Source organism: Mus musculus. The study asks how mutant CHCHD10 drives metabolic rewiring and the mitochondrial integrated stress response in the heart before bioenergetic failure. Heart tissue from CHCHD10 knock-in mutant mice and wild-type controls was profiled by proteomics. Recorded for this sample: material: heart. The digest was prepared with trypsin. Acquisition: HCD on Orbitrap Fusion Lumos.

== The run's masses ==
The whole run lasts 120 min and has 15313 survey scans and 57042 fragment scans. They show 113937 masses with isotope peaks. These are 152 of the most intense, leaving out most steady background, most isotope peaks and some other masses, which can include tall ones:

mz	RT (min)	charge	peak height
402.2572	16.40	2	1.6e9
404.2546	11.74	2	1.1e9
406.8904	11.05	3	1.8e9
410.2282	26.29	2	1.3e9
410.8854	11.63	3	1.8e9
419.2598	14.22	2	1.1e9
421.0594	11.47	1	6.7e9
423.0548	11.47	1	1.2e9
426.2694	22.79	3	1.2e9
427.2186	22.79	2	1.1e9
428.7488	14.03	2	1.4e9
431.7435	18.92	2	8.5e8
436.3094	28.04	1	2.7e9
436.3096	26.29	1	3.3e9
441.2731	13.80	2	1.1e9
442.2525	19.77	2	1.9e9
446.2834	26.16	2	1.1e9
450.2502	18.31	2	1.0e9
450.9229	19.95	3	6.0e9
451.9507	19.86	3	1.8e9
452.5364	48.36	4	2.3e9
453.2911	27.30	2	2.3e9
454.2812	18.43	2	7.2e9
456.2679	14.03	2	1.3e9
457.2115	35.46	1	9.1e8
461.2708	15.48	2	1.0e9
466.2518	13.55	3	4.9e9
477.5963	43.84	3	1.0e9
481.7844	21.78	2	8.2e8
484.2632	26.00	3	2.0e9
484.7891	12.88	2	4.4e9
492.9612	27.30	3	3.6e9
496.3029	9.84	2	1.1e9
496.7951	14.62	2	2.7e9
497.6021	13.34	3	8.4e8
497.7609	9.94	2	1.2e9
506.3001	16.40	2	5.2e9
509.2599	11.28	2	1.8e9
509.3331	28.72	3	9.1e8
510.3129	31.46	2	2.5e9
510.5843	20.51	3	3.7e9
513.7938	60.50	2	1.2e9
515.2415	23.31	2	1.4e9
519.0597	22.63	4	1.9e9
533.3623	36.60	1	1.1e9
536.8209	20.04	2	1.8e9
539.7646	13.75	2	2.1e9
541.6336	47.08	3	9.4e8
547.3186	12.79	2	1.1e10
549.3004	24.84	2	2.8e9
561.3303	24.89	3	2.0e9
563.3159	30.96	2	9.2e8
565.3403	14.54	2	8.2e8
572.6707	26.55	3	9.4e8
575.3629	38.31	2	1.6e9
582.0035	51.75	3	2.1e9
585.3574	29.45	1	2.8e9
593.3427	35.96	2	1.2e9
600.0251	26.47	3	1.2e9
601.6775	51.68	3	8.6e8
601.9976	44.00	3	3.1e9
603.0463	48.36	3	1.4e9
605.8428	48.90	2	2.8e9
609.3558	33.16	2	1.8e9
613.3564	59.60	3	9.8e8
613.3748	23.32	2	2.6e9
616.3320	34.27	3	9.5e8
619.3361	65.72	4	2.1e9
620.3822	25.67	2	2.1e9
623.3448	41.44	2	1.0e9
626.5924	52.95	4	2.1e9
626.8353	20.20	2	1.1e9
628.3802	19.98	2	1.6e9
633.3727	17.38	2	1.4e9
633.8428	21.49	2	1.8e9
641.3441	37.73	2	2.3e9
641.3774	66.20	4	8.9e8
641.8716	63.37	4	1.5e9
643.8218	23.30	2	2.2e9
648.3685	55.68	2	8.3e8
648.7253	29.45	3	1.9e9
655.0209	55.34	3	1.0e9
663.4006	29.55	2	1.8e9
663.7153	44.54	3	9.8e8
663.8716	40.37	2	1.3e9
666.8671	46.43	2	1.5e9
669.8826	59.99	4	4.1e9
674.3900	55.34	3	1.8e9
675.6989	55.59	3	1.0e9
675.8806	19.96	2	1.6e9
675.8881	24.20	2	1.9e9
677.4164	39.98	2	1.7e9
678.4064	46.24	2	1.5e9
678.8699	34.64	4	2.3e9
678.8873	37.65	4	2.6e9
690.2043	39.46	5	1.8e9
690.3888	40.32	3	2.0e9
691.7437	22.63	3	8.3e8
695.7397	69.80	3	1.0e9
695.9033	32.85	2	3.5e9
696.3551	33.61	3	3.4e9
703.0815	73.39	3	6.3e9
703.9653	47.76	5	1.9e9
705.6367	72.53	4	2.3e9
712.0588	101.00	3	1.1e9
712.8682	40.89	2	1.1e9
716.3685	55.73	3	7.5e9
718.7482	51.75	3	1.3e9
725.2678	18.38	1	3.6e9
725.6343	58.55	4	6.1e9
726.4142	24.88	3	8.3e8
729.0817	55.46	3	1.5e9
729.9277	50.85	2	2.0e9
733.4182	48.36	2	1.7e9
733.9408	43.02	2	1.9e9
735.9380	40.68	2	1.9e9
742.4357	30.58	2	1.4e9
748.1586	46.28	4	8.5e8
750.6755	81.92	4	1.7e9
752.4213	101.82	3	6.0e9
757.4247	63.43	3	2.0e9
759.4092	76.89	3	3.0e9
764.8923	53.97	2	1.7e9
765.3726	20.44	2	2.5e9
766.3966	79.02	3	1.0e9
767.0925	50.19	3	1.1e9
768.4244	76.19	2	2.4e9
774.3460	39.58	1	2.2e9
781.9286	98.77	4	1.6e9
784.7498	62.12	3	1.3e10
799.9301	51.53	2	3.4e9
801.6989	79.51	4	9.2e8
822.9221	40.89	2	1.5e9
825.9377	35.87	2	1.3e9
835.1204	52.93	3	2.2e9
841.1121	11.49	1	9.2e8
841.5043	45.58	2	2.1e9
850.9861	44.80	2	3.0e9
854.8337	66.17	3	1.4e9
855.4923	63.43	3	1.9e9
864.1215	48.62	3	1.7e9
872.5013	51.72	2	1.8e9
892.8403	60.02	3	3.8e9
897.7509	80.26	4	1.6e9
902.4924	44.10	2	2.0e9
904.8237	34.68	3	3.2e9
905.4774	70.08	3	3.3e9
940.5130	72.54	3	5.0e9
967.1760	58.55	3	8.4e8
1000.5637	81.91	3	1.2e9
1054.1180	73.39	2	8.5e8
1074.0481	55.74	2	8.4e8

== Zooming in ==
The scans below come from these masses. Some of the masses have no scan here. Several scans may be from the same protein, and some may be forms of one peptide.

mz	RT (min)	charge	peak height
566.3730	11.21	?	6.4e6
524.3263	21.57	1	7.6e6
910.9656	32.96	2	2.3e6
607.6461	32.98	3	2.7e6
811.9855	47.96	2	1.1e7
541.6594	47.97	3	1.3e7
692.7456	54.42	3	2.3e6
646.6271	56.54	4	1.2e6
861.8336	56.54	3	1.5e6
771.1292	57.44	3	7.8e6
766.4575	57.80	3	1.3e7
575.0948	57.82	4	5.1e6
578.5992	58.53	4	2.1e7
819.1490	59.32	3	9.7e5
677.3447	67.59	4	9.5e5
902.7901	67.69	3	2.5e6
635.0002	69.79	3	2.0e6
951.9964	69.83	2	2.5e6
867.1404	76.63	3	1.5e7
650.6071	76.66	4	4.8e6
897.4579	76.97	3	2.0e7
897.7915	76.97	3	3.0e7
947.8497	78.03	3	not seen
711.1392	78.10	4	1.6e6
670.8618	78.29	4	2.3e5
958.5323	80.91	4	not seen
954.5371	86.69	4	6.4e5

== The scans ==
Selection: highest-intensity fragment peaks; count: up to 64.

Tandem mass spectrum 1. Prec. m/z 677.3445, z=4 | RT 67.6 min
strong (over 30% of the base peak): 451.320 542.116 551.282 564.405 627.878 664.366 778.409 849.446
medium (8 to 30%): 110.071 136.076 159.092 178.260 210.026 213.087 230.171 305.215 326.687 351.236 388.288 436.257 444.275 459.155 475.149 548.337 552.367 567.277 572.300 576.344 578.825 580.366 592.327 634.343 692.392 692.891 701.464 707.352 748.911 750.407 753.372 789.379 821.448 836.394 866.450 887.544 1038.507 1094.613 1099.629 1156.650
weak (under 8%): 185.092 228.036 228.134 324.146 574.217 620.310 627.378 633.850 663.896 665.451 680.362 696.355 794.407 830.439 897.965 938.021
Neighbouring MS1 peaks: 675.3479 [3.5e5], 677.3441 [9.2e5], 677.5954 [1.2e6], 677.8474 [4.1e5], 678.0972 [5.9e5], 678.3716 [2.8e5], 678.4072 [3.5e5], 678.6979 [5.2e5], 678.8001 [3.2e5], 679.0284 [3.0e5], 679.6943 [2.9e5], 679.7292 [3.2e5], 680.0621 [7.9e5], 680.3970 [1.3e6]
Potential peptides:
* [+304.2071]-MDINAPDM[+15.9949]DVQGPDWHLK[+304.2071] - very high, 99%
From: AHNAK nucleoprotein (Ahnak, E9Q616)
Matched peaks:
* 451.320 = y1
* 564.405 = y2
* 701.464 = y3
* 351.236 = y3++
* 887.544 = y4
* 444.275 = y4++
* 1099.629 = y6
* 1156.650 = y7
* 578.825 = y7++
* 692.392 = y9++
* 436.257 = b1
* 551.282 = b2
* 664.366 = b3
* 778.409 = b4
* 849.446 = b5
* 633.850 = y8-H2O++
* 634.343 = y8-NH3++
* 821.448 = a5
* 185.092 = internal-PD-CO
* 213.087 = internal-PD
* 228.134 = internal-IN
* 324.146 = internal-WH
* 475.149 = internal-PDM[+15.9949]D
* 574.217 = internal-PDM[+15.9949]DV
* 110.071 = immonium H
* 159.092 = immonium W
* 305.215 = whole tag
* 692.891 = y9++ iso1

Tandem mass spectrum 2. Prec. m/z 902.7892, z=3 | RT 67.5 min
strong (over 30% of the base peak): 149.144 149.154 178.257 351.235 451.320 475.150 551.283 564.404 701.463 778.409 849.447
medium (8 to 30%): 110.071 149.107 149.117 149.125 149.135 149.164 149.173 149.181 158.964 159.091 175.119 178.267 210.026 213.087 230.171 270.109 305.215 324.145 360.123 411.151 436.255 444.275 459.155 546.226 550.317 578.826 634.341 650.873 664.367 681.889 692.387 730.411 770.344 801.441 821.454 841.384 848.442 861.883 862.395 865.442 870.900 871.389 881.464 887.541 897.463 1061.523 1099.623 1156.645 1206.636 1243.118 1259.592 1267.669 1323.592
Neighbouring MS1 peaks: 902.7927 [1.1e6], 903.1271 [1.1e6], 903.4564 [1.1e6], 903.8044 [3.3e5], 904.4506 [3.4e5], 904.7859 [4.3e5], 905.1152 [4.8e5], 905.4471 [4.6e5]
The same neutral mass as scan 1, at another charge and at about the same time. Shared peaks include that scan's y3, y3++, y4, y4++, y6, y7, y7++ and y9++.
Potential peptides:
* [+304.2071]-MDINAPDM[+15.9949]DVQGPDWHLK[+304.2071] - very high, 99%
From: AHNAK nucleoprotein (Ahnak, E9Q616)
Matched peaks:
* 451.320 = y1
* 564.404 = y2
* 701.463 = y3
* 351.235 = y3++
* 887.541 = y4
* 444.275 = y4++
* 1099.623 = y6
* 550.317 = y6++
* 1156.645 = y7
* 578.826 = y7++
* 692.387 = y9++
* 436.255 = b1
* 551.283 = b2
* 664.367 = b3
* 778.409 = b4
* 849.447 = b5
* 1061.523 = b7
* 1323.592 = b9
* 1267.669 = y8-NH3
* 634.341 = y8-NH3++
* 1259.592 = b9-CH4SO
* 821.454 = a5
* 213.087 = internal-PD
* 270.109 = internal-GPD
* 324.145 = internal-WH
* 360.123 = internal-PDM[+15.9949]
* 475.150 = internal-PDM[+15.9949]D
* 110.071 = immonium H
* 159.091 = immonium W
* 305.215 = whole tag

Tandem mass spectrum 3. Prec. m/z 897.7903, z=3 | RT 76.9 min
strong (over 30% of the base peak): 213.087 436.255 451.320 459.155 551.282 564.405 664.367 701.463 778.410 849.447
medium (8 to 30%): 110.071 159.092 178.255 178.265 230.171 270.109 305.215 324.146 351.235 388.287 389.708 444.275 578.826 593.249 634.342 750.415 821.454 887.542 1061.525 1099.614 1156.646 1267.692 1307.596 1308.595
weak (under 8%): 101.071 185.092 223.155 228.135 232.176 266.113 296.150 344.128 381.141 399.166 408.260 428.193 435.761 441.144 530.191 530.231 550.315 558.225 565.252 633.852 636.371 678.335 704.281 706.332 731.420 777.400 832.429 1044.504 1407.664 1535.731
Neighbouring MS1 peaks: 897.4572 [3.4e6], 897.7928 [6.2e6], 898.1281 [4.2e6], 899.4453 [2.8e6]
Potential peptides:
* [+304.2071]-MDINAPDMDVQGPDWHLK[+304.2071] selected as M+1 - high, 85%
* [+304.2071]-MDINAPDMDVQ[+0.9840]GPDWHLK[+304.2071] - very low, 5%
The extra dalton could be deamidation or an isotope peak.
From: AHNAK nucleoprotein (Ahnak, E9Q616)
Matched peaks under the best match:
* 451.320 = y1
* 564.405 = y2
* 701.463 = y3
* 351.235 = y3++
* 887.542 = y4
* 444.275 = y4++
* 1099.614 = y6
* 550.315 = y6++
* 1156.646 = y7
* 578.826 = y7++
* 436.255 = b1
* 551.282 = b2
* 664.367 = b3
* 778.410 = b4
* 849.447 = b5
* 1061.525 = b7
* 1307.596 = b9
* 435.761 = y4-NH3++
* 633.852 = y8-H2O++
* 634.342 = y8-NH3++
* 1044.504 = b7-NH3
* 408.260 = a1
* 636.371 = a3
* 750.415 = a4
* 821.454 = a5
* 185.092 = internal-PD-CO
* 213.087 = internal-PD
* 228.135 = internal-IN
* 270.109 = internal-GPD
* 296.150 = internal-WH-CO
* 324.146 = internal-WH
* 344.128 = internal-PDM
* 399.166 = internal-PDW
* 459.155 = internal-PDMD
* 558.225 = internal-PDMDV
* 101.071 = immonium Q
* 110.071 = immonium H
* 159.092 = immonium W
* 305.215 = whole tag
* 1308.595 = b9 iso1

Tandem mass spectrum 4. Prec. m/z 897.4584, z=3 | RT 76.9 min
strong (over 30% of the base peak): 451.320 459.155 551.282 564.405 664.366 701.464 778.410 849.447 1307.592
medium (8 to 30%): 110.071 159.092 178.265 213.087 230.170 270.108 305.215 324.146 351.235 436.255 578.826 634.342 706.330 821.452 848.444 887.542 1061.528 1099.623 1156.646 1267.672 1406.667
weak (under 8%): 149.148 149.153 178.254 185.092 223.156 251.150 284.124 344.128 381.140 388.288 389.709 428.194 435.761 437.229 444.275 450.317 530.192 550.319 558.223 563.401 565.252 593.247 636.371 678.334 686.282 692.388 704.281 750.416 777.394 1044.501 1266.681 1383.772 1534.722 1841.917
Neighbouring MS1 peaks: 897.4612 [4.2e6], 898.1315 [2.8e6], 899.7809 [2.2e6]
Compared with scan 2, the neutral mass is about 15.99 Da lighter. The peaks in common include that scan's y3++, y4, y4++, y6, y6++, y7, y7++ and y9++. Moved by the same mass: scan 2's b9 to 1307.592.
Potential peptides:
* [+304.2071]-MDINAPDMDVQGPDWHLK[+304.2071] - very high, 99%
From: AHNAK nucleoprotein (Ahnak, E9Q616)
Matched peaks:
* 451.320 = y1
* 564.405 = y2
* 701.464 = y3
* 351.235 = y3++
* 887.542 = y4
* 444.275 = y4++
* 1099.623 = y6
* 550.319 = y6++
* 1156.646 = y7
* 578.826 = y7++
* 1383.772 = y9
* 692.388 = y9++
* 1841.917 = y13
* 436.255 = b1
* 551.282 = b2
* 664.366 = b3
* 778.410 = b4
* 849.447 = b5
* 1061.528 = b7
* 1307.592 = b9
* 1406.667 = b10
* 1534.722 = b11
* 435.761 = y4-NH3++
* 1266.681 = y8-H2O
* 1267.672 = y8-NH3
* 634.342 = y8-NH3++
* 1044.501 = b7-NH3
* 636.371 = a3
* 750.416 = a4
* 821.452 = a5
* 185.092 = internal-PD-CO
* 213.087 = internal-PD
* 223.156 = internal-HL-CO
* 251.150 = internal-HL
* 270.108 = internal-GPD
* 284.124 = internal-APD
* 324.146 = internal-WH
* 344.128 = internal-PDM
* 437.229 = internal-WHL
* 459.155 = internal-PDMD
* 558.223 = internal-PDMDV
* 686.282 = internal-PDMDVQ
* 110.071 = immonium H
* 159.092 = immonium W
* 305.215 = whole tag

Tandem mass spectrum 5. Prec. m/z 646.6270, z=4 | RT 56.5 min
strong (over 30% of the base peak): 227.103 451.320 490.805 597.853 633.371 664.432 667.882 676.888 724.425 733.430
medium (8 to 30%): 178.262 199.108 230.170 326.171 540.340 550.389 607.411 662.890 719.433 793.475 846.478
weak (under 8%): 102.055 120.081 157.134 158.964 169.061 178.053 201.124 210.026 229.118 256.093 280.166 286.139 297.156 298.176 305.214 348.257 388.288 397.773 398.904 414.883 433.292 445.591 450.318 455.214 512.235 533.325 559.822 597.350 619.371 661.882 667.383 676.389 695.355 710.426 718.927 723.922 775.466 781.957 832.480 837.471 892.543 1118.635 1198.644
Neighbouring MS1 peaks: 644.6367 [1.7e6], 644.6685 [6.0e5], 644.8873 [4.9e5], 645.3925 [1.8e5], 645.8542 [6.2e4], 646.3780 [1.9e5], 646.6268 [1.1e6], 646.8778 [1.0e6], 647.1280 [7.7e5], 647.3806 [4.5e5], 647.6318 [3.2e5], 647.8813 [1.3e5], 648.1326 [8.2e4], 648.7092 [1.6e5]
Potential peptides:
* [+304.2071]-GK[+304.2071]ADVDASLPEVEGGVK[+304.2071] - very high, 99%
From: AHNAK nucleoprotein (Ahnak, E9Q616)
Matched peaks:
* 451.320 = y1
* 550.389 = y2
* 607.411 = y3
* 664.432 = y4
* 793.475 = y5
* 892.543 = y6
* 1118.635 = y8
* 559.822 = y8++
* 397.773 = b2++
* 433.292 = b3++
* 490.805 = b4++
* 540.340 = b5++
* 597.853 = b6++
* 633.371 = b7++
* 676.888 = b8++
* 733.430 = b9++
* 781.957 = b10++
* 846.478 = b11++
* 775.466 = y5-H2O
* 667.882 = b8-H2O++
* 724.425 = b9-H2O++
* 837.471 = b11-H2O++
* 199.108 = internal-PE-CO
* 201.124 = internal-SL
* 227.103 = internal-PE
* 229.118 = internal-EV
* 280.166 = internal-SLP-H2O
* 286.139 = internal-ADV
* 298.176 = internal-SLP
* 326.171 = internal-PEV
* 455.214 = internal-PEVE
* 512.235 = internal-PEVEG
* 619.371 = internal-K[+304.2071]AD
* 102.055 = immonium E
* 305.214 = whole tag

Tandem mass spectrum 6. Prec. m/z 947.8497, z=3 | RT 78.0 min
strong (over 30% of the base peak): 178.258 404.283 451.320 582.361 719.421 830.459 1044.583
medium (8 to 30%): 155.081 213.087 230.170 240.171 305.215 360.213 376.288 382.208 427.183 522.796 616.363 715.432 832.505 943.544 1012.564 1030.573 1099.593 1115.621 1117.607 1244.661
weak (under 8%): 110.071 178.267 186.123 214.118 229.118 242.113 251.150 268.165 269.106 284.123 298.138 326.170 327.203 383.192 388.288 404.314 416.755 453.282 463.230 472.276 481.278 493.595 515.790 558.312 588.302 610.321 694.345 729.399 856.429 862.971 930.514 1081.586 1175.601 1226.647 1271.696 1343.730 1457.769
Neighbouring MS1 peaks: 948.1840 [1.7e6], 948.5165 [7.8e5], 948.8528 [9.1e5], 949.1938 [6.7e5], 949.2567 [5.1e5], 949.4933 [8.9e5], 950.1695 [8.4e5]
Potential peptides:
* [+304.2071]-VPDVDISSPGINVEAPDIHMK[+304.2071] - very high, 99%
From: AHNAK nucleoprotein (Ahnak, E9Q616)
Matched peaks:
* 451.320 = y1
* 582.361 = y2
* 719.421 = y3
* 360.213 = y3++
* 832.505 = y4
* 416.755 = y4++
* 1044.583 = y6
* 522.796 = y6++
* 1115.621 = y7
* 558.312 = y7++
* 1244.661 = y8
* 1343.730 = y9
* 1457.769 = y10
* 862.971 = y13++
* 404.283 = b1
* 616.363 = b3
* 715.432 = b4
* 830.459 = b5
* 943.544 = b6
* 1030.573 = b7
* 1117.607 = b8
* 1226.647 = y8-H2O
* 1012.564 = b7-H2O
* 1099.593 = b8-H2O
* 376.288 = a1
* 155.081 = internal-PG
* 186.123 = internal-NV-CO
* 213.087 = internal-PD
* 214.118 = internal-NV
* 229.118 = internal-DI
* 242.113 = internal-SPG
* 251.150 = internal-IH
* 268.165 = internal-PGI
* 269.106 = internal-HM
* 284.123 = internal-APD
* 298.138 = internal-EAP
* 326.170 = internal-PDI
* 327.203 = internal-INV
* 382.208 = internal-PGIN
* 427.183 = internal-PDVD
* 463.230 = internal-PDIH
* 481.278 = internal-PGINV
* 610.321 = internal-PGINVE
* 110.071 = immonium H
* 305.215 = whole tag

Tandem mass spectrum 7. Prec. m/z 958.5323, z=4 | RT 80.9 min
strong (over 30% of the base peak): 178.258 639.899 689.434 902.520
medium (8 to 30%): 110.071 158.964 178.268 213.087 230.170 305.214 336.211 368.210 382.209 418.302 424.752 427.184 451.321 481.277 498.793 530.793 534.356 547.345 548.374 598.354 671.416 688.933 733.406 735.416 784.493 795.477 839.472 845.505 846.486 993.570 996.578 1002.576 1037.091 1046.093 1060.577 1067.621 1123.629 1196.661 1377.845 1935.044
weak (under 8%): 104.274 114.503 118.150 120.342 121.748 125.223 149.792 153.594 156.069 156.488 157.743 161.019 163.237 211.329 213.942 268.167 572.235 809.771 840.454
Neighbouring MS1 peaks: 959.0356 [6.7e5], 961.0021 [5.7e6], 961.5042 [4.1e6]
Potential peptides:
* [+304.2071]-LEGEIK[+304.2071]VPDVDISSPGINVEAPDIHM[+15.9949]K[+304.2071] - very high, 99%
From: AHNAK nucleoprotein (Ahnak, E9Q616)
Matched peaks:
* 451.321 = y1
* 598.354 = y2
* 735.416 = y3
* 368.210 = y3++
* 424.752 = y4++
* 1060.577 = y6
* 530.793 = y6++
* 418.302 = b1
* 547.345 = b2
* 733.406 = b4
* 846.486 = b5
* 639.899 = b6++
* 1377.845 = b7
* 689.434 = b7++
* 795.477 = b9++
* 902.520 = b11++
* 1002.576 = b13++
* 1046.093 = b14++
* 534.356 = y2-CH4SO
* 671.416 = y3-CH4SO
* 336.211 = y3-CH4SO++
* 996.578 = y6-CH4SO
* 498.793 = y6-CH4SO++
* 1067.621 = y7-CH4SO
* 1196.661 = y8-CH4SO
* 993.570 = b13-H2O++
* 1037.091 = b14-H2O++
* 213.087 = internal-PD
* 268.167 = internal-PGI
* 382.209 = internal-PGIN
* 427.184 = internal-PDVD
* 481.277 = internal-PGINV
* 110.071 = immonium H
* 305.214 = whole tag

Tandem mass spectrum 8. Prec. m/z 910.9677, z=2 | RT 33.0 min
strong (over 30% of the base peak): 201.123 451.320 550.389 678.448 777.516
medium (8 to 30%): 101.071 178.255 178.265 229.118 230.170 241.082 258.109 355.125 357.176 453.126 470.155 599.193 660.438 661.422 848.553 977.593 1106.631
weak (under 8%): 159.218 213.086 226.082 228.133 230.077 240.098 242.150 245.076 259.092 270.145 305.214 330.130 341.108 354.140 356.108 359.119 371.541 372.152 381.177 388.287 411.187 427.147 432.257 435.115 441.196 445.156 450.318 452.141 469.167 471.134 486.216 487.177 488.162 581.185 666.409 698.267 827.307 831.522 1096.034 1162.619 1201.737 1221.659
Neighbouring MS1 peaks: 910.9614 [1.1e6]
Potential peptides:
* DIQENDEEAVQVK[+304.2071] - very high, 99%
From: 26S proteasome non-ATPase regulatory subunit 11 (Psmd11, Q8BG32)
Matched peaks:
* 451.320 = y1
* 550.389 = y2
* 678.448 = y3
* 777.516 = y4
* 848.553 = y5
* 977.593 = y6
* 1106.631 = y7
* 1221.659 = y8
* 229.118 = b2
* 357.176 = b3
* 486.216 = b4
* 660.438 = y3-H2O
* 661.422 = y3-NH3
* 831.522 = y5-NH3
* 698.267 = b6-NH3
* 827.307 = b7-NH3
* 201.123 = a2
* 228.133 = internal-VQ
* 230.077 = internal-ND
* 240.098 = internal-QE-H2O
* 241.082 = internal-EE-H2O
* 242.150 = internal-IQ
* 245.076 = internal-DE
* 258.109 = internal-QE
* 259.092 = internal-EE
* 330.130 = internal-EEA
* 341.108 = internal-END-H2O
* 354.140 = internal-QEN-H2O
* 359.119 = internal-END
* 372.152 = internal-QEN
* 445.156 = internal-DEEA
* 487.177 = internal-QEND
* 488.162 = internal-ENDE
* 101.071 = immonium Q
* 305.214 = whole tag

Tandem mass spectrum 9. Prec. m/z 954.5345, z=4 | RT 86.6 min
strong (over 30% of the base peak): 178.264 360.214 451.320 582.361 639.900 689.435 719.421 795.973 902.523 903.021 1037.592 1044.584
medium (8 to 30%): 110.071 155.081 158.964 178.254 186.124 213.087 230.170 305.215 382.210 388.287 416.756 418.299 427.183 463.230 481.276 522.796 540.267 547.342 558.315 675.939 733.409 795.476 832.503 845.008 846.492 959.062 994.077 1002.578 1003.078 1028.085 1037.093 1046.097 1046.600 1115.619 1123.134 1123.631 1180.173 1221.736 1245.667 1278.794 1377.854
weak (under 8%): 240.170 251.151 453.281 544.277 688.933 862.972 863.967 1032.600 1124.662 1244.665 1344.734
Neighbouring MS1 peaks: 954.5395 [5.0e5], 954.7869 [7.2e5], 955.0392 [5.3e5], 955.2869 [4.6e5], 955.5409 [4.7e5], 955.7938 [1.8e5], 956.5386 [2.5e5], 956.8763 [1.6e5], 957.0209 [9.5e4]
Compared with scan 7, the neutral mass is about 15.99 Da lighter. The peaks in common include scan 7's b6++, b7, b7++, b9++, b11++, b13++, b14++ and y1. Shifted by that mass, divided by the ion's charge: scan 7's y2 to 582.361, y3 to 719.421, y3++ to 360.214, y4++ to 416.756, y6 to 1044.584.
Potential peptides:
* [+304.2071]-LEGEIK[+304.2071]VPDVDISSPGINVEAPDIHMK[+304.2071] - very high, 99%
From: AHNAK nucleoprotein (Ahnak, E9Q616)
Matched peaks:
* 451.320 = y1
* 582.361 = y2
* 719.421 = y3
* 360.214 = y3++
* 832.503 = y4
* 416.756 = y4++
* 1044.584 = y6
* 522.796 = y6++
* 1115.619 = y7
* 558.315 = y7++
* 1244.665 = y8
* 862.972 = y13++
* 418.299 = b1
* 547.342 = b2
* 733.409 = b4
* 846.492 = b5
* 1278.794 = b6
* 639.900 = b6++
* 1377.854 = b7
* 689.435 = b7++
* 795.476 = b9++
* 845.008 = b10++
* 902.523 = b11++
* 959.062 = b12++
* 1002.578 = b13++
* 1046.097 = b14++
* 1123.134 = b16++
* 1037.093 = b14-H2O++
* 1037.592 = b14-NH3++
* 155.081 = internal-PG
* 213.087 = internal-PD
* 251.151 = internal-IH
* 382.210 = internal-PGIN
* 427.183 = internal-PDVD
* 463.230 = internal-PDIH
* 481.276 = internal-PGINV
* 540.267 = internal-PDVDI
* 110.071 = immonium H
* 305.215 = whole tag
* 795.973 = b9++ iso1
* 903.021 = b11++ iso1
* 1003.078 = b13++ iso1
* 1245.667 = y8 iso1

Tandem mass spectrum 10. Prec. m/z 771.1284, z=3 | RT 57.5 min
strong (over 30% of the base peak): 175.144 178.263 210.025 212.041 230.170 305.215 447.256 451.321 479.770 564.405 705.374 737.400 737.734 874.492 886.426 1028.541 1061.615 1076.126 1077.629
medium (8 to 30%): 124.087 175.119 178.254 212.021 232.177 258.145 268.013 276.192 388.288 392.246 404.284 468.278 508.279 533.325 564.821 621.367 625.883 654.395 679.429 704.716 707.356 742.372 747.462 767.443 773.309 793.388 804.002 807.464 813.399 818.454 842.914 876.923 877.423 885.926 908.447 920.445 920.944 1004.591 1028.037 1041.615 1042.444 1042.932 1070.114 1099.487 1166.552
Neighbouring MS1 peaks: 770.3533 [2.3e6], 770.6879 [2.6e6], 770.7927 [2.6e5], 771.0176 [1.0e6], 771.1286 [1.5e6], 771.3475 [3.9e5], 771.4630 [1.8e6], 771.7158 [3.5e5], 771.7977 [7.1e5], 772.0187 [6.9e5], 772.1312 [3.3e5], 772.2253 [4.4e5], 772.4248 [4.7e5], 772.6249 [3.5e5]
Potential peptides:
* [+304.2071]-VEGDIK[+304.2071]GPEVDIK[+304.2071] - low, 45%
* [+304.2071]-VEGDLK[+304.2071]GPEVDIK[+304.2071] - low, 45%
The sequence fits with Ile and with Leu.
From: AHNAK nucleoprotein (Ahnak, E9Q616)
Matched peaks under the best match:
* 451.321 = y1
* 564.405 = y2
* 679.429 = y3
* 1004.591 = y6
* 1061.615 = y7
* 747.462 = y8++
* 804.002 = y9++
* 404.284 = b1
* 533.325 = b2
* 705.374 = b4
* 818.454 = b5
* 625.883 = b6++
* 654.395 = b7++
* 767.443 = b9++
* 874.492 = b11++
* 305.215 = whole tag

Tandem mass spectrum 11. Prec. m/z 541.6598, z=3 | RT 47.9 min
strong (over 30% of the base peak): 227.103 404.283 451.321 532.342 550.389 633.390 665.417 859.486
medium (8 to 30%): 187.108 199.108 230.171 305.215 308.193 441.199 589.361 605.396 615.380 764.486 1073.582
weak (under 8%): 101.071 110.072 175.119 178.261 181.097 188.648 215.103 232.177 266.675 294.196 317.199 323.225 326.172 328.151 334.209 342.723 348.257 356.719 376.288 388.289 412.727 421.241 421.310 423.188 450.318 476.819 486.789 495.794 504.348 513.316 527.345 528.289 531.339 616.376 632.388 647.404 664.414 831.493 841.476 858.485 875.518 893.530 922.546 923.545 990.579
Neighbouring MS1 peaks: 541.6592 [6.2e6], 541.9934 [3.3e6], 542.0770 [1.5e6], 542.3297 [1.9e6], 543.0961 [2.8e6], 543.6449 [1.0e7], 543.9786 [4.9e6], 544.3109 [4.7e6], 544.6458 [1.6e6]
Potential peptides:
* [+304.2071]-VQTPEVDVK[+304.2071] - very high, 99%
From: AHNAK nucleoprotein (Ahnak, E9Q616)
Matched peaks:
* 451.321 = y1
* 550.389 = y2
* 665.417 = y3
* 764.486 = y4
* 893.530 = y5
* 990.579 = y6
* 495.794 = y6++
* 404.283 = b1
* 532.342 = b2
* 633.390 = b3
* 859.486 = b5
* 1073.582 = b7
* 647.404 = y3-H2O
* 875.518 = y5-H2O
* 486.789 = y6-H2O++
* 615.380 = b3-H2O
* 841.476 = b5-H2O
* 376.288 = a1
* 504.348 = a2
* 605.396 = a3
* 831.493 = a5
* 181.097 = internal-TP-H2O
* 187.108 = internal-VD-CO
* 199.108 = internal-TP
* 215.103 = internal-VD
* 227.103 = internal-PE
* 326.172 = internal-PEV
* 328.151 = internal-TPE
* 441.199 = internal-PEVD
* 101.071 = immonium Q
* 305.215 = whole tag

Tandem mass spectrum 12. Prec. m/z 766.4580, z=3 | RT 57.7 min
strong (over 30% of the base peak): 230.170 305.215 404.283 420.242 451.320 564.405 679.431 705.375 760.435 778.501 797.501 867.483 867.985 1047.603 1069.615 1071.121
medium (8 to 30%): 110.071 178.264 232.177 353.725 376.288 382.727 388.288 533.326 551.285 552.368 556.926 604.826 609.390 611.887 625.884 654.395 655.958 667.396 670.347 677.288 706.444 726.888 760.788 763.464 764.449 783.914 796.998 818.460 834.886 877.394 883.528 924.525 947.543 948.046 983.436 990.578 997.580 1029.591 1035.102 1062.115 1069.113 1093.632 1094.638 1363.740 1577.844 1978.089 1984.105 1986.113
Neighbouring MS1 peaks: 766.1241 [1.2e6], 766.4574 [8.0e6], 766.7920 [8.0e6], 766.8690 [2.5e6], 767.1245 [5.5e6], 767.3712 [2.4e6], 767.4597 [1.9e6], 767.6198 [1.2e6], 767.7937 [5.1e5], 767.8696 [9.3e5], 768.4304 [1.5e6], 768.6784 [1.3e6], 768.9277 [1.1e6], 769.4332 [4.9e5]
Potential peptides:
* [+304.2071]-VEGDLK[+304.2071]GPDVDIK[+304.2071] - very high, 99%
From: AHNAK nucleoprotein (Ahnak, E9Q616)
Matched peaks:
* 451.320 = y1
* 564.405 = y2
* 679.431 = y3
* 778.501 = y4
* 990.578 = y6
* 1047.603 = y7
* 796.998 = y9++
* 947.543 = y12++
* 404.283 = b1
* 533.326 = b2
* 705.375 = b4
* 818.460 = b5
* 625.884 = b6++
* 654.395 = b7++
* 760.435 = b9++
* 867.483 = b11++
* 1029.591 = y7-H2O
* 376.288 = a1
* 760.788 = precursor-NH3+++
* 305.215 = whole tag
* 797.501 = y9++ iso1
* 867.985 = b11++ iso1
* 948.046 = y12++ iso1

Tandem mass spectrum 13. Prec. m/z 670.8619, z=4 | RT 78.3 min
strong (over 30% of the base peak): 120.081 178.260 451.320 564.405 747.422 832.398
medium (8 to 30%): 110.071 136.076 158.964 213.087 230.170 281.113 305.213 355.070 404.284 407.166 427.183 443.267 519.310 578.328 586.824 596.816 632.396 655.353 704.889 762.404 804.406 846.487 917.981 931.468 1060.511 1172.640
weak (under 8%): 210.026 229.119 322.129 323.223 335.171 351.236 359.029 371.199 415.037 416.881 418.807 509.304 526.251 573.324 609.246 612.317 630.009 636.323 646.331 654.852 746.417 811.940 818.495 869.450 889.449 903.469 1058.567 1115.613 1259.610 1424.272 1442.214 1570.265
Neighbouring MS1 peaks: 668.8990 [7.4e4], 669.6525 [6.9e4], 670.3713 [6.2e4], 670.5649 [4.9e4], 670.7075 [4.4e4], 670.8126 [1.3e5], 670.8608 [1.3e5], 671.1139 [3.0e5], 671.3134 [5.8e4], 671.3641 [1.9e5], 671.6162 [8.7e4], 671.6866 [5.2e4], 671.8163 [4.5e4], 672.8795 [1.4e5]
Potential peptides:
* [+304.2071]-VDIDVPDVDVHGPDW[+15.9949]HLK[+304.2071] - low, 60%
* [+304.2071]-VDIDVPDVDVHGP[+15.9949]DWHLK[+304.2071] - very low, 10%
The peaks do not settle the modification site.
From: AHNAK nucleoprotein (Ahnak, E9Q616), if the peptide is right
Matched peaks under the best match:
* 451.320 = y1
* 564.405 = y2
* 351.236 = y3++
* 1115.613 = y6
* 1172.640 = y7
* 586.824 = y7++
* 655.353 = y8++
* 704.889 = y9++
* 762.404 = y10++
* 811.940 = y11++
* 869.450 = y12++
* 917.981 = y13++
* 612.317 = y13+++
* 404.284 = b1
* 519.310 = b2
* 632.396 = b3
* 747.422 = b4
* 846.487 = b5
* 1058.567 = b7
* 889.449 = b14++
* 818.495 = a5
* 213.087 = internal-PD
* 229.119 = internal-DI
* 407.166 = internal-HGPD
* 427.183 = internal-DVPD
* 526.251 = internal-PDVDV
* 110.071 = immonium H
* 305.213 = whole tag

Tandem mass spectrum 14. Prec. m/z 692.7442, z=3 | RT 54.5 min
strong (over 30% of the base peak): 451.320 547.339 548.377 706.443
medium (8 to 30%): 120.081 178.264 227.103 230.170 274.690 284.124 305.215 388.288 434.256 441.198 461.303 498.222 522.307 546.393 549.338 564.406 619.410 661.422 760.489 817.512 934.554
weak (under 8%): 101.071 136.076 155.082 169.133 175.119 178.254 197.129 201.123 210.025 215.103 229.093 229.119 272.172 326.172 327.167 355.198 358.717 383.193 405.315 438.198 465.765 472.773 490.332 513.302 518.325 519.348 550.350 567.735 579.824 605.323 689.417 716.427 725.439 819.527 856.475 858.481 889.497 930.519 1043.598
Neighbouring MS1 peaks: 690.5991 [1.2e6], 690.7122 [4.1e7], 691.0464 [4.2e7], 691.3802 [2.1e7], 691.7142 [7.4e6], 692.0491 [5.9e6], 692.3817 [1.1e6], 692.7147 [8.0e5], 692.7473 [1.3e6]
Potential peptides:
* VDLK[+304.2071]GPEVDISAPK[+304.2071] - very high, 99%
From: AHNAK nucleoprotein (Ahnak, E9Q616)
Matched peaks:
* 451.320 = y1
* 548.377 = y2
* 274.690 = y2++
* 619.410 = y3
* 706.443 = y4
* 819.527 = y5
* 934.554 = y6
* 215.103 = b2
* 760.489 = b4
* 817.512 = b5
* 1043.598 = b7
* 522.307 = b7++
* 689.417 = y4-NH3
* 513.302 = b7-H2O++
* 155.082 = internal-GP
* 201.123 = internal-IS
* 227.103 = internal-PE
* 229.119 = internal-DL
* 284.124 = internal-GPE
* 326.172 = internal-PEV
* 383.193 = internal-GPEV
* 441.198 = internal-PEVD
* 490.332 = internal-K[+304.2071]G
* 546.393 = internal-LK[+304.2071]
* 661.422 = internal-DLK[+304.2071]
* 716.427 = internal-K[+304.2071]GPE
* 305.215 = whole tag

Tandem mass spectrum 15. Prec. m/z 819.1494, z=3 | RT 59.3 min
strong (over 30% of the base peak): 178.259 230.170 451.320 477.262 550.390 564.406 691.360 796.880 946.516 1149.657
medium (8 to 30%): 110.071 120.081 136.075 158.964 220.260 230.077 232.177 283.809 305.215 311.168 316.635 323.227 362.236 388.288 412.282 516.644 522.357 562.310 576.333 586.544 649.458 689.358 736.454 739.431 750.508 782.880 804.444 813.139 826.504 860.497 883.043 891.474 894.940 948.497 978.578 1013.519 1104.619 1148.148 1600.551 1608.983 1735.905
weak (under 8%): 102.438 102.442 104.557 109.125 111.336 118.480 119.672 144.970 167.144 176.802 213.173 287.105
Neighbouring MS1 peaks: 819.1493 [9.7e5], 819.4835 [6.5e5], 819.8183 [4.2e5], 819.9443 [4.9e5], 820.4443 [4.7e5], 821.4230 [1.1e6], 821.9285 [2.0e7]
Potential peptides:
* [+304.2071]-GDVDISGPK[+304.2071]LEGDIK[+304.2071] - very high, 99%
From: AHNAK nucleoprotein (Ahnak, E9Q616)
Matched peaks:
* 451.320 = y1
* 564.406 = y2
* 736.454 = y4
* 978.578 = y6
* 826.504 = y10++
* 883.043 = y11++
* 362.236 = b1
* 477.262 = b2
* 576.333 = b3
* 691.360 = b4
* 804.444 = b5
* 891.474 = b6
* 948.497 = b7
* 739.431 = b9++
* 860.497 = b11++
* 946.516 = b13++
* 813.139 = precursor-H2O+++
* 305.215 = whole tag

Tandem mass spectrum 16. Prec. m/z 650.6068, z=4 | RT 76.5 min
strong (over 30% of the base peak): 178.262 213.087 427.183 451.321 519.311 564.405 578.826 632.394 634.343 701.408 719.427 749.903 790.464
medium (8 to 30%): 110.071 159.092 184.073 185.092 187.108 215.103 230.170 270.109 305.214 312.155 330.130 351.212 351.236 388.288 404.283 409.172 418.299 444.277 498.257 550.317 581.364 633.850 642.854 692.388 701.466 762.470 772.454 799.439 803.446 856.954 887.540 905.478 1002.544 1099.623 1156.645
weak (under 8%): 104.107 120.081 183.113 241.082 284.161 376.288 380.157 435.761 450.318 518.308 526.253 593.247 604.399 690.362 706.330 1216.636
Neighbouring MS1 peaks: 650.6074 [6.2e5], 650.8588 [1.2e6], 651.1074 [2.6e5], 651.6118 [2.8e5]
Potential peptides:
* [+304.2071]-VDISAPDVDVQGPDWHLK[+304.2071] - very high, 99%
From: AHNAK nucleoprotein (Ahnak, E9Q616)
Matched peaks:
* 451.321 = y1
* 564.405 = y2
* 701.466 = y3
* 351.236 = y3++
* 887.540 = y4
* 444.277 = y4++
* 1099.623 = y6
* 550.317 = y6++
* 1156.645 = y7
* 578.826 = y7++
* 642.854 = y8++
* 692.388 = y9++
* 749.903 = y10++
* 799.439 = y11++
* 856.954 = y12++
* 905.478 = y13++
* 404.283 = b1
* 519.311 = b2
* 632.394 = b3
* 719.427 = b4
* 790.464 = b5
* 1002.544 = b7
* 1216.636 = b9
* 435.761 = y4-NH3++
* 633.850 = y8-H2O++
* 634.343 = y8-NH3++
* 772.454 = b5-H2O
* 376.288 = a1
* 604.399 = a3
* 762.470 = a5
* 185.092 = internal-PD-CO
* 187.108 = internal-DV-CO
* 213.087 = internal-PD
* 215.103 = internal-DV
* 270.109 = internal-GPD
* 312.155 = internal-PDV
* 330.130 = internal-DVD
* 427.183 = internal-PDVD
* 526.253 = internal-PDVDV
* 110.071 = immonium H
* 159.092 = immonium W
* 305.214 = whole tag

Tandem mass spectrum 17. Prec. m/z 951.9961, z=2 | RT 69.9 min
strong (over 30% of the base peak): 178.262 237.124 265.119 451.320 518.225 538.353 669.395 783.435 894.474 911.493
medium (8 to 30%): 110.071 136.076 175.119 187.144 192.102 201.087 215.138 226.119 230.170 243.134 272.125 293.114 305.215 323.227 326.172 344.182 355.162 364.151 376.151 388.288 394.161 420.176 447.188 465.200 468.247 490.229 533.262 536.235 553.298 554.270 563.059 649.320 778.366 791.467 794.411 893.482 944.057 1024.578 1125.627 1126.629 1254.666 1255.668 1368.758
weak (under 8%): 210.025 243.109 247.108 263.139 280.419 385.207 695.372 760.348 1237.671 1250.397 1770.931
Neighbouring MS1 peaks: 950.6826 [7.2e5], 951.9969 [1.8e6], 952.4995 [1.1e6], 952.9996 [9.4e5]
Potential peptides:
* TYEAALETIQNMSK[+304.2071] - very high, 99%
From: 26S proteasome non-ATPase regulatory subunit 11 (Psmd11, Q8BG32)
Matched peaks:
* 451.320 = y1
* 538.353 = y2
* 669.395 = y3
* 783.435 = y4
* 911.493 = y5
* 1024.578 = y6
* 1125.627 = y7
* 1254.666 = y8
* 265.119 = b2
* 394.161 = b3
* 465.200 = b4
* 536.235 = b5
* 649.320 = b6
* 778.366 = b7
* 893.482 = y5-H2O
* 894.474 = y5-NH3
* 247.108 = b2-H2O
* 376.151 = b3-H2O
* 447.188 = b4-H2O
* 518.225 = b5-H2O
* 760.348 = b7-H2O
* 237.124 = a2
* 187.144 = internal-TI-CO
* 201.087 = internal-EA
* 215.138 = internal-TI
* 243.109 = internal-QN
* 243.134 = internal-LE
* 272.125 = internal-EAA
* 293.114 = internal-YE
* 326.172 = internal-LET-H2O
* 344.182 = internal-LET
* 364.151 = internal-YEA
* 385.207 = internal-EAAL
* 136.076 = immonium Y
* 305.215 = whole tag
* 1255.668 = y8 iso1

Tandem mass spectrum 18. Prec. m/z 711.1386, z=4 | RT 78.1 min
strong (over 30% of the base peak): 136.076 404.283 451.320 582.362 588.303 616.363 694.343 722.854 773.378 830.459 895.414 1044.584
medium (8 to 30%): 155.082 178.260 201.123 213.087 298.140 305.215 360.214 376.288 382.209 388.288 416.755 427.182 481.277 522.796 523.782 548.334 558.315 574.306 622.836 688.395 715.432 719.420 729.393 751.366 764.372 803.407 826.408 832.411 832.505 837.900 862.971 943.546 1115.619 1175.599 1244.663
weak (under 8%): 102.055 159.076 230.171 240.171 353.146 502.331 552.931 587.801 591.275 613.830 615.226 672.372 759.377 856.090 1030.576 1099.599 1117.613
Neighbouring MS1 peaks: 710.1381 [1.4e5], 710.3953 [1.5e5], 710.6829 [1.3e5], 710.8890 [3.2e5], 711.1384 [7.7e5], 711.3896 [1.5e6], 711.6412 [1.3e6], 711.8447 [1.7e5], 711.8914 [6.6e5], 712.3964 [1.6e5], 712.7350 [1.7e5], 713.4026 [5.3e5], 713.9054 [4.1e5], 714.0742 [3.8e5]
The same neutral mass as scan 6, in a different charge state and at about the same time. Shared peaks include scan 6's y4, y4++, y6, y6++, y7, y7++, y8 and y13++.
Potential peptides:
* [+304.2071]-VPDVDISSPGINVEAPDIHMK[+304.2071] - very high, 99%
From: AHNAK nucleoprotein (Ahnak, E9Q616)
Matched peaks:
* 451.320 = y1
* 582.362 = y2
* 719.420 = y3
* 360.214 = y3++
* 832.505 = y4
* 416.755 = y4++
* 1044.584 = y6
* 522.796 = y6++
* 1115.619 = y7
* 558.315 = y7++
* 1244.663 = y8
* 622.836 = y8++
* 672.372 = y9++
* 729.393 = y10++
* 862.971 = y13++
* 404.283 = b1
* 616.363 = b3
* 715.432 = b4
* 830.459 = b5
* 943.546 = b6
* 1030.576 = b7
* 1117.613 = b8
* 613.830 = y8-H2O++
* 1099.599 = b8-H2O
* 376.288 = a1
* 155.082 = internal-PG
* 201.123 = internal-IS
* 213.087 = internal-PD
* 298.140 = internal-EAP
* 382.209 = internal-PGIN
* 427.182 = internal-PDVD
* 481.277 = internal-PGINV
* 102.055 = immonium E
* 305.215 = whole tag

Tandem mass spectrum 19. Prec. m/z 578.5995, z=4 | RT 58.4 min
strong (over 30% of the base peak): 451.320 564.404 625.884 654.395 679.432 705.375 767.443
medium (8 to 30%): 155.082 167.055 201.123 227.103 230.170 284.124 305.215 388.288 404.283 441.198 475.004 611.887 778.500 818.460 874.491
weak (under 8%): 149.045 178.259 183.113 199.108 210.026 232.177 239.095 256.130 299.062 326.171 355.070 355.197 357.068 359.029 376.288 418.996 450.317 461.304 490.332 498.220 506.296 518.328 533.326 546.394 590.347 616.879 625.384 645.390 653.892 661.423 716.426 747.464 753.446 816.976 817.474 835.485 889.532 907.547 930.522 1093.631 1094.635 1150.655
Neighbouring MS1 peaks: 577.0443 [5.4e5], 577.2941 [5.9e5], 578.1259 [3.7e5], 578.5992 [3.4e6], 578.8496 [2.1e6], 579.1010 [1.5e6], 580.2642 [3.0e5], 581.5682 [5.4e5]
Potential peptides:
* [+304.2071]-VEGDIK[+304.2071]GPEVDIK[+304.2071] - low, 50%
* [+304.2071]-VEGDLK[+304.2071]GPEVDIK[+304.2071] - low, 50%
The sequence fits with Ile and with Leu.
From: AHNAK nucleoprotein (Ahnak, E9Q616)
Matched peaks under the best match:
* 451.320 = y1
* 564.404 = y2
* 679.432 = y3
* 778.500 = y4
* 907.547 = y5
* 747.464 = y8++
* 404.283 = b1
* 533.326 = b2
* 590.347 = b3
* 705.375 = b4
* 818.460 = b5
* 625.884 = b6++
* 654.395 = b7++
* 767.443 = b9++
* 816.976 = b10++
* 874.491 = b11++
* 546.394 = y2-H2O
* 661.423 = y3-H2O
* 889.532 = y5-H2O
* 616.879 = b6-H2O++
* 645.390 = b7-H2O++
* 376.288 = a1
* 155.082 = internal-GP
* 199.108 = internal-PE-CO
* 227.103 = internal-PE
* 284.124 = internal-GPE
* 326.171 = internal-PEV
* 441.198 = internal-PEVD
* 490.332 = internal-K[+304.2071]G
* 716.426 = internal-K[+304.2071]GPE
* 305.215 = whole tag
* 817.474 = b10++ iso1

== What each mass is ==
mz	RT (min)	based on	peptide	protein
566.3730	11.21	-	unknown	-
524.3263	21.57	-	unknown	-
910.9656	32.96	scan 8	DIQENDEEAVQVK[+304.2071]	Psmd11
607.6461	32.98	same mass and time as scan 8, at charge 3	DIQENDEEAVQVK[+304.2071]	Psmd11
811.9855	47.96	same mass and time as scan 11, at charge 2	[+304.2071]-VQTPEVDVK[+304.2071]	Ahnak
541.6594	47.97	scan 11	[+304.2071]-VQTPEVDVK[+304.2071]	Ahnak
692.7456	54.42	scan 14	VDLK[+304.2071]GPEVDISAPK[+304.2071]	Ahnak
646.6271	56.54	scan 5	[+304.2071]-GK[+304.2071]ADVDASLPEVEGGVK[+304.2071]	Ahnak
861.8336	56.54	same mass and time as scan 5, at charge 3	[+304.2071]-GK[+304.2071]ADVDASLPEVEGGVK[+304.2071]	Ahnak
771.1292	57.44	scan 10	[+304.2071]-VEGDIK[+304.2071]GPEVDIK[+304.2071] (I or L uncertain)	Ahnak
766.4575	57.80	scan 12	[+304.2071]-VEGDLK[+304.2071]GPDVDIK[+304.2071]	Ahnak
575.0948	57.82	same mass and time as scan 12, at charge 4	[+304.2071]-VEGDLK[+304.2071]GPDVDIK[+304.2071]	Ahnak
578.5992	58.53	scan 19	[+304.2071]-VEGDIK[+304.2071]GPEVDIK[+304.2071] (I or L uncertain)	Ahnak
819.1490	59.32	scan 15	[+304.2071]-GDVDISGPK[+304.2071]LEGDIK[+304.2071]	Ahnak
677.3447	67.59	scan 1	[+304.2071]-MDINAPDM[+15.9949]DVQGPDWHLK[+304.2071]	Ahnak
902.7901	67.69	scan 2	[+304.2071]-MDINAPDM[+15.9949]DVQGPDWHLK[+304.2071]	Ahnak
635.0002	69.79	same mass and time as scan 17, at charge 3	TYEAALETIQNMSK[+304.2071]	Psmd11
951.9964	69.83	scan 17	TYEAALETIQNMSK[+304.2071]	Psmd11
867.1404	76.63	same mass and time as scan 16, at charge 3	[+304.2071]-VDISAPDVDVQGPDWHLK[+304.2071]	Ahnak
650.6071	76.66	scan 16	[+304.2071]-VDISAPDVDVQGPDWHLK[+304.2071]	Ahnak
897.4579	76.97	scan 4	[+304.2071]-MDINAPDMDVQGPDWHLK[+304.2071]	Ahnak
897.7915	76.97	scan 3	[+304.2071]-MDINAPDMDVQGPDWHLK[+304.2071] selected as M+1	Ahnak
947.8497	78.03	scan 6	[+304.2071]-VPDVDISSPGINVEAPDIHMK[+304.2071]	Ahnak
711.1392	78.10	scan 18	[+304.2071]-VPDVDISSPGINVEAPDIHMK[+304.2071]	Ahnak
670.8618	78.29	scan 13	[+304.2071]-VDIDVPDVDVHGPDW[+15.9949]HLK[+304.2071] (uncertain)	Ahnak, if the peptide is right
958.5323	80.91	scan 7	[+304.2071]-LEGEIK[+304.2071]VPDVDISSPGINVEAPDIHM[+15.9949]K[+304.2071]	Ahnak
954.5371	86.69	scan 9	[+304.2071]-LEGEIK[+304.2071]VPDVDISSPGINVEAPDIHMK[+304.2071]	Ahnak

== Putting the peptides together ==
- Scans 1, 2, 3, 4, 5, 6, 7, 9, 10, 11, 12, 14, 15, 16, 18 and 19: 10 peptides of AHNAK nucleoprotein (Ahnak, E9Q616). These scans cover residues 1235-1252, 1359-1376, 1460-1476, 2462-2474, 2716-2728, 3037-3051, 3055-3068, 3092-3100 and 4893-4919 of its 5656 residues. Scan 13 may belong here too.
- Scans 8 and 17: 2 peptides of 26S proteasome non-ATPase regulatory subunit 11 (Psmd11, Q8BG32). These scans cover residues 34-46 and 396-409 of its 422 residues.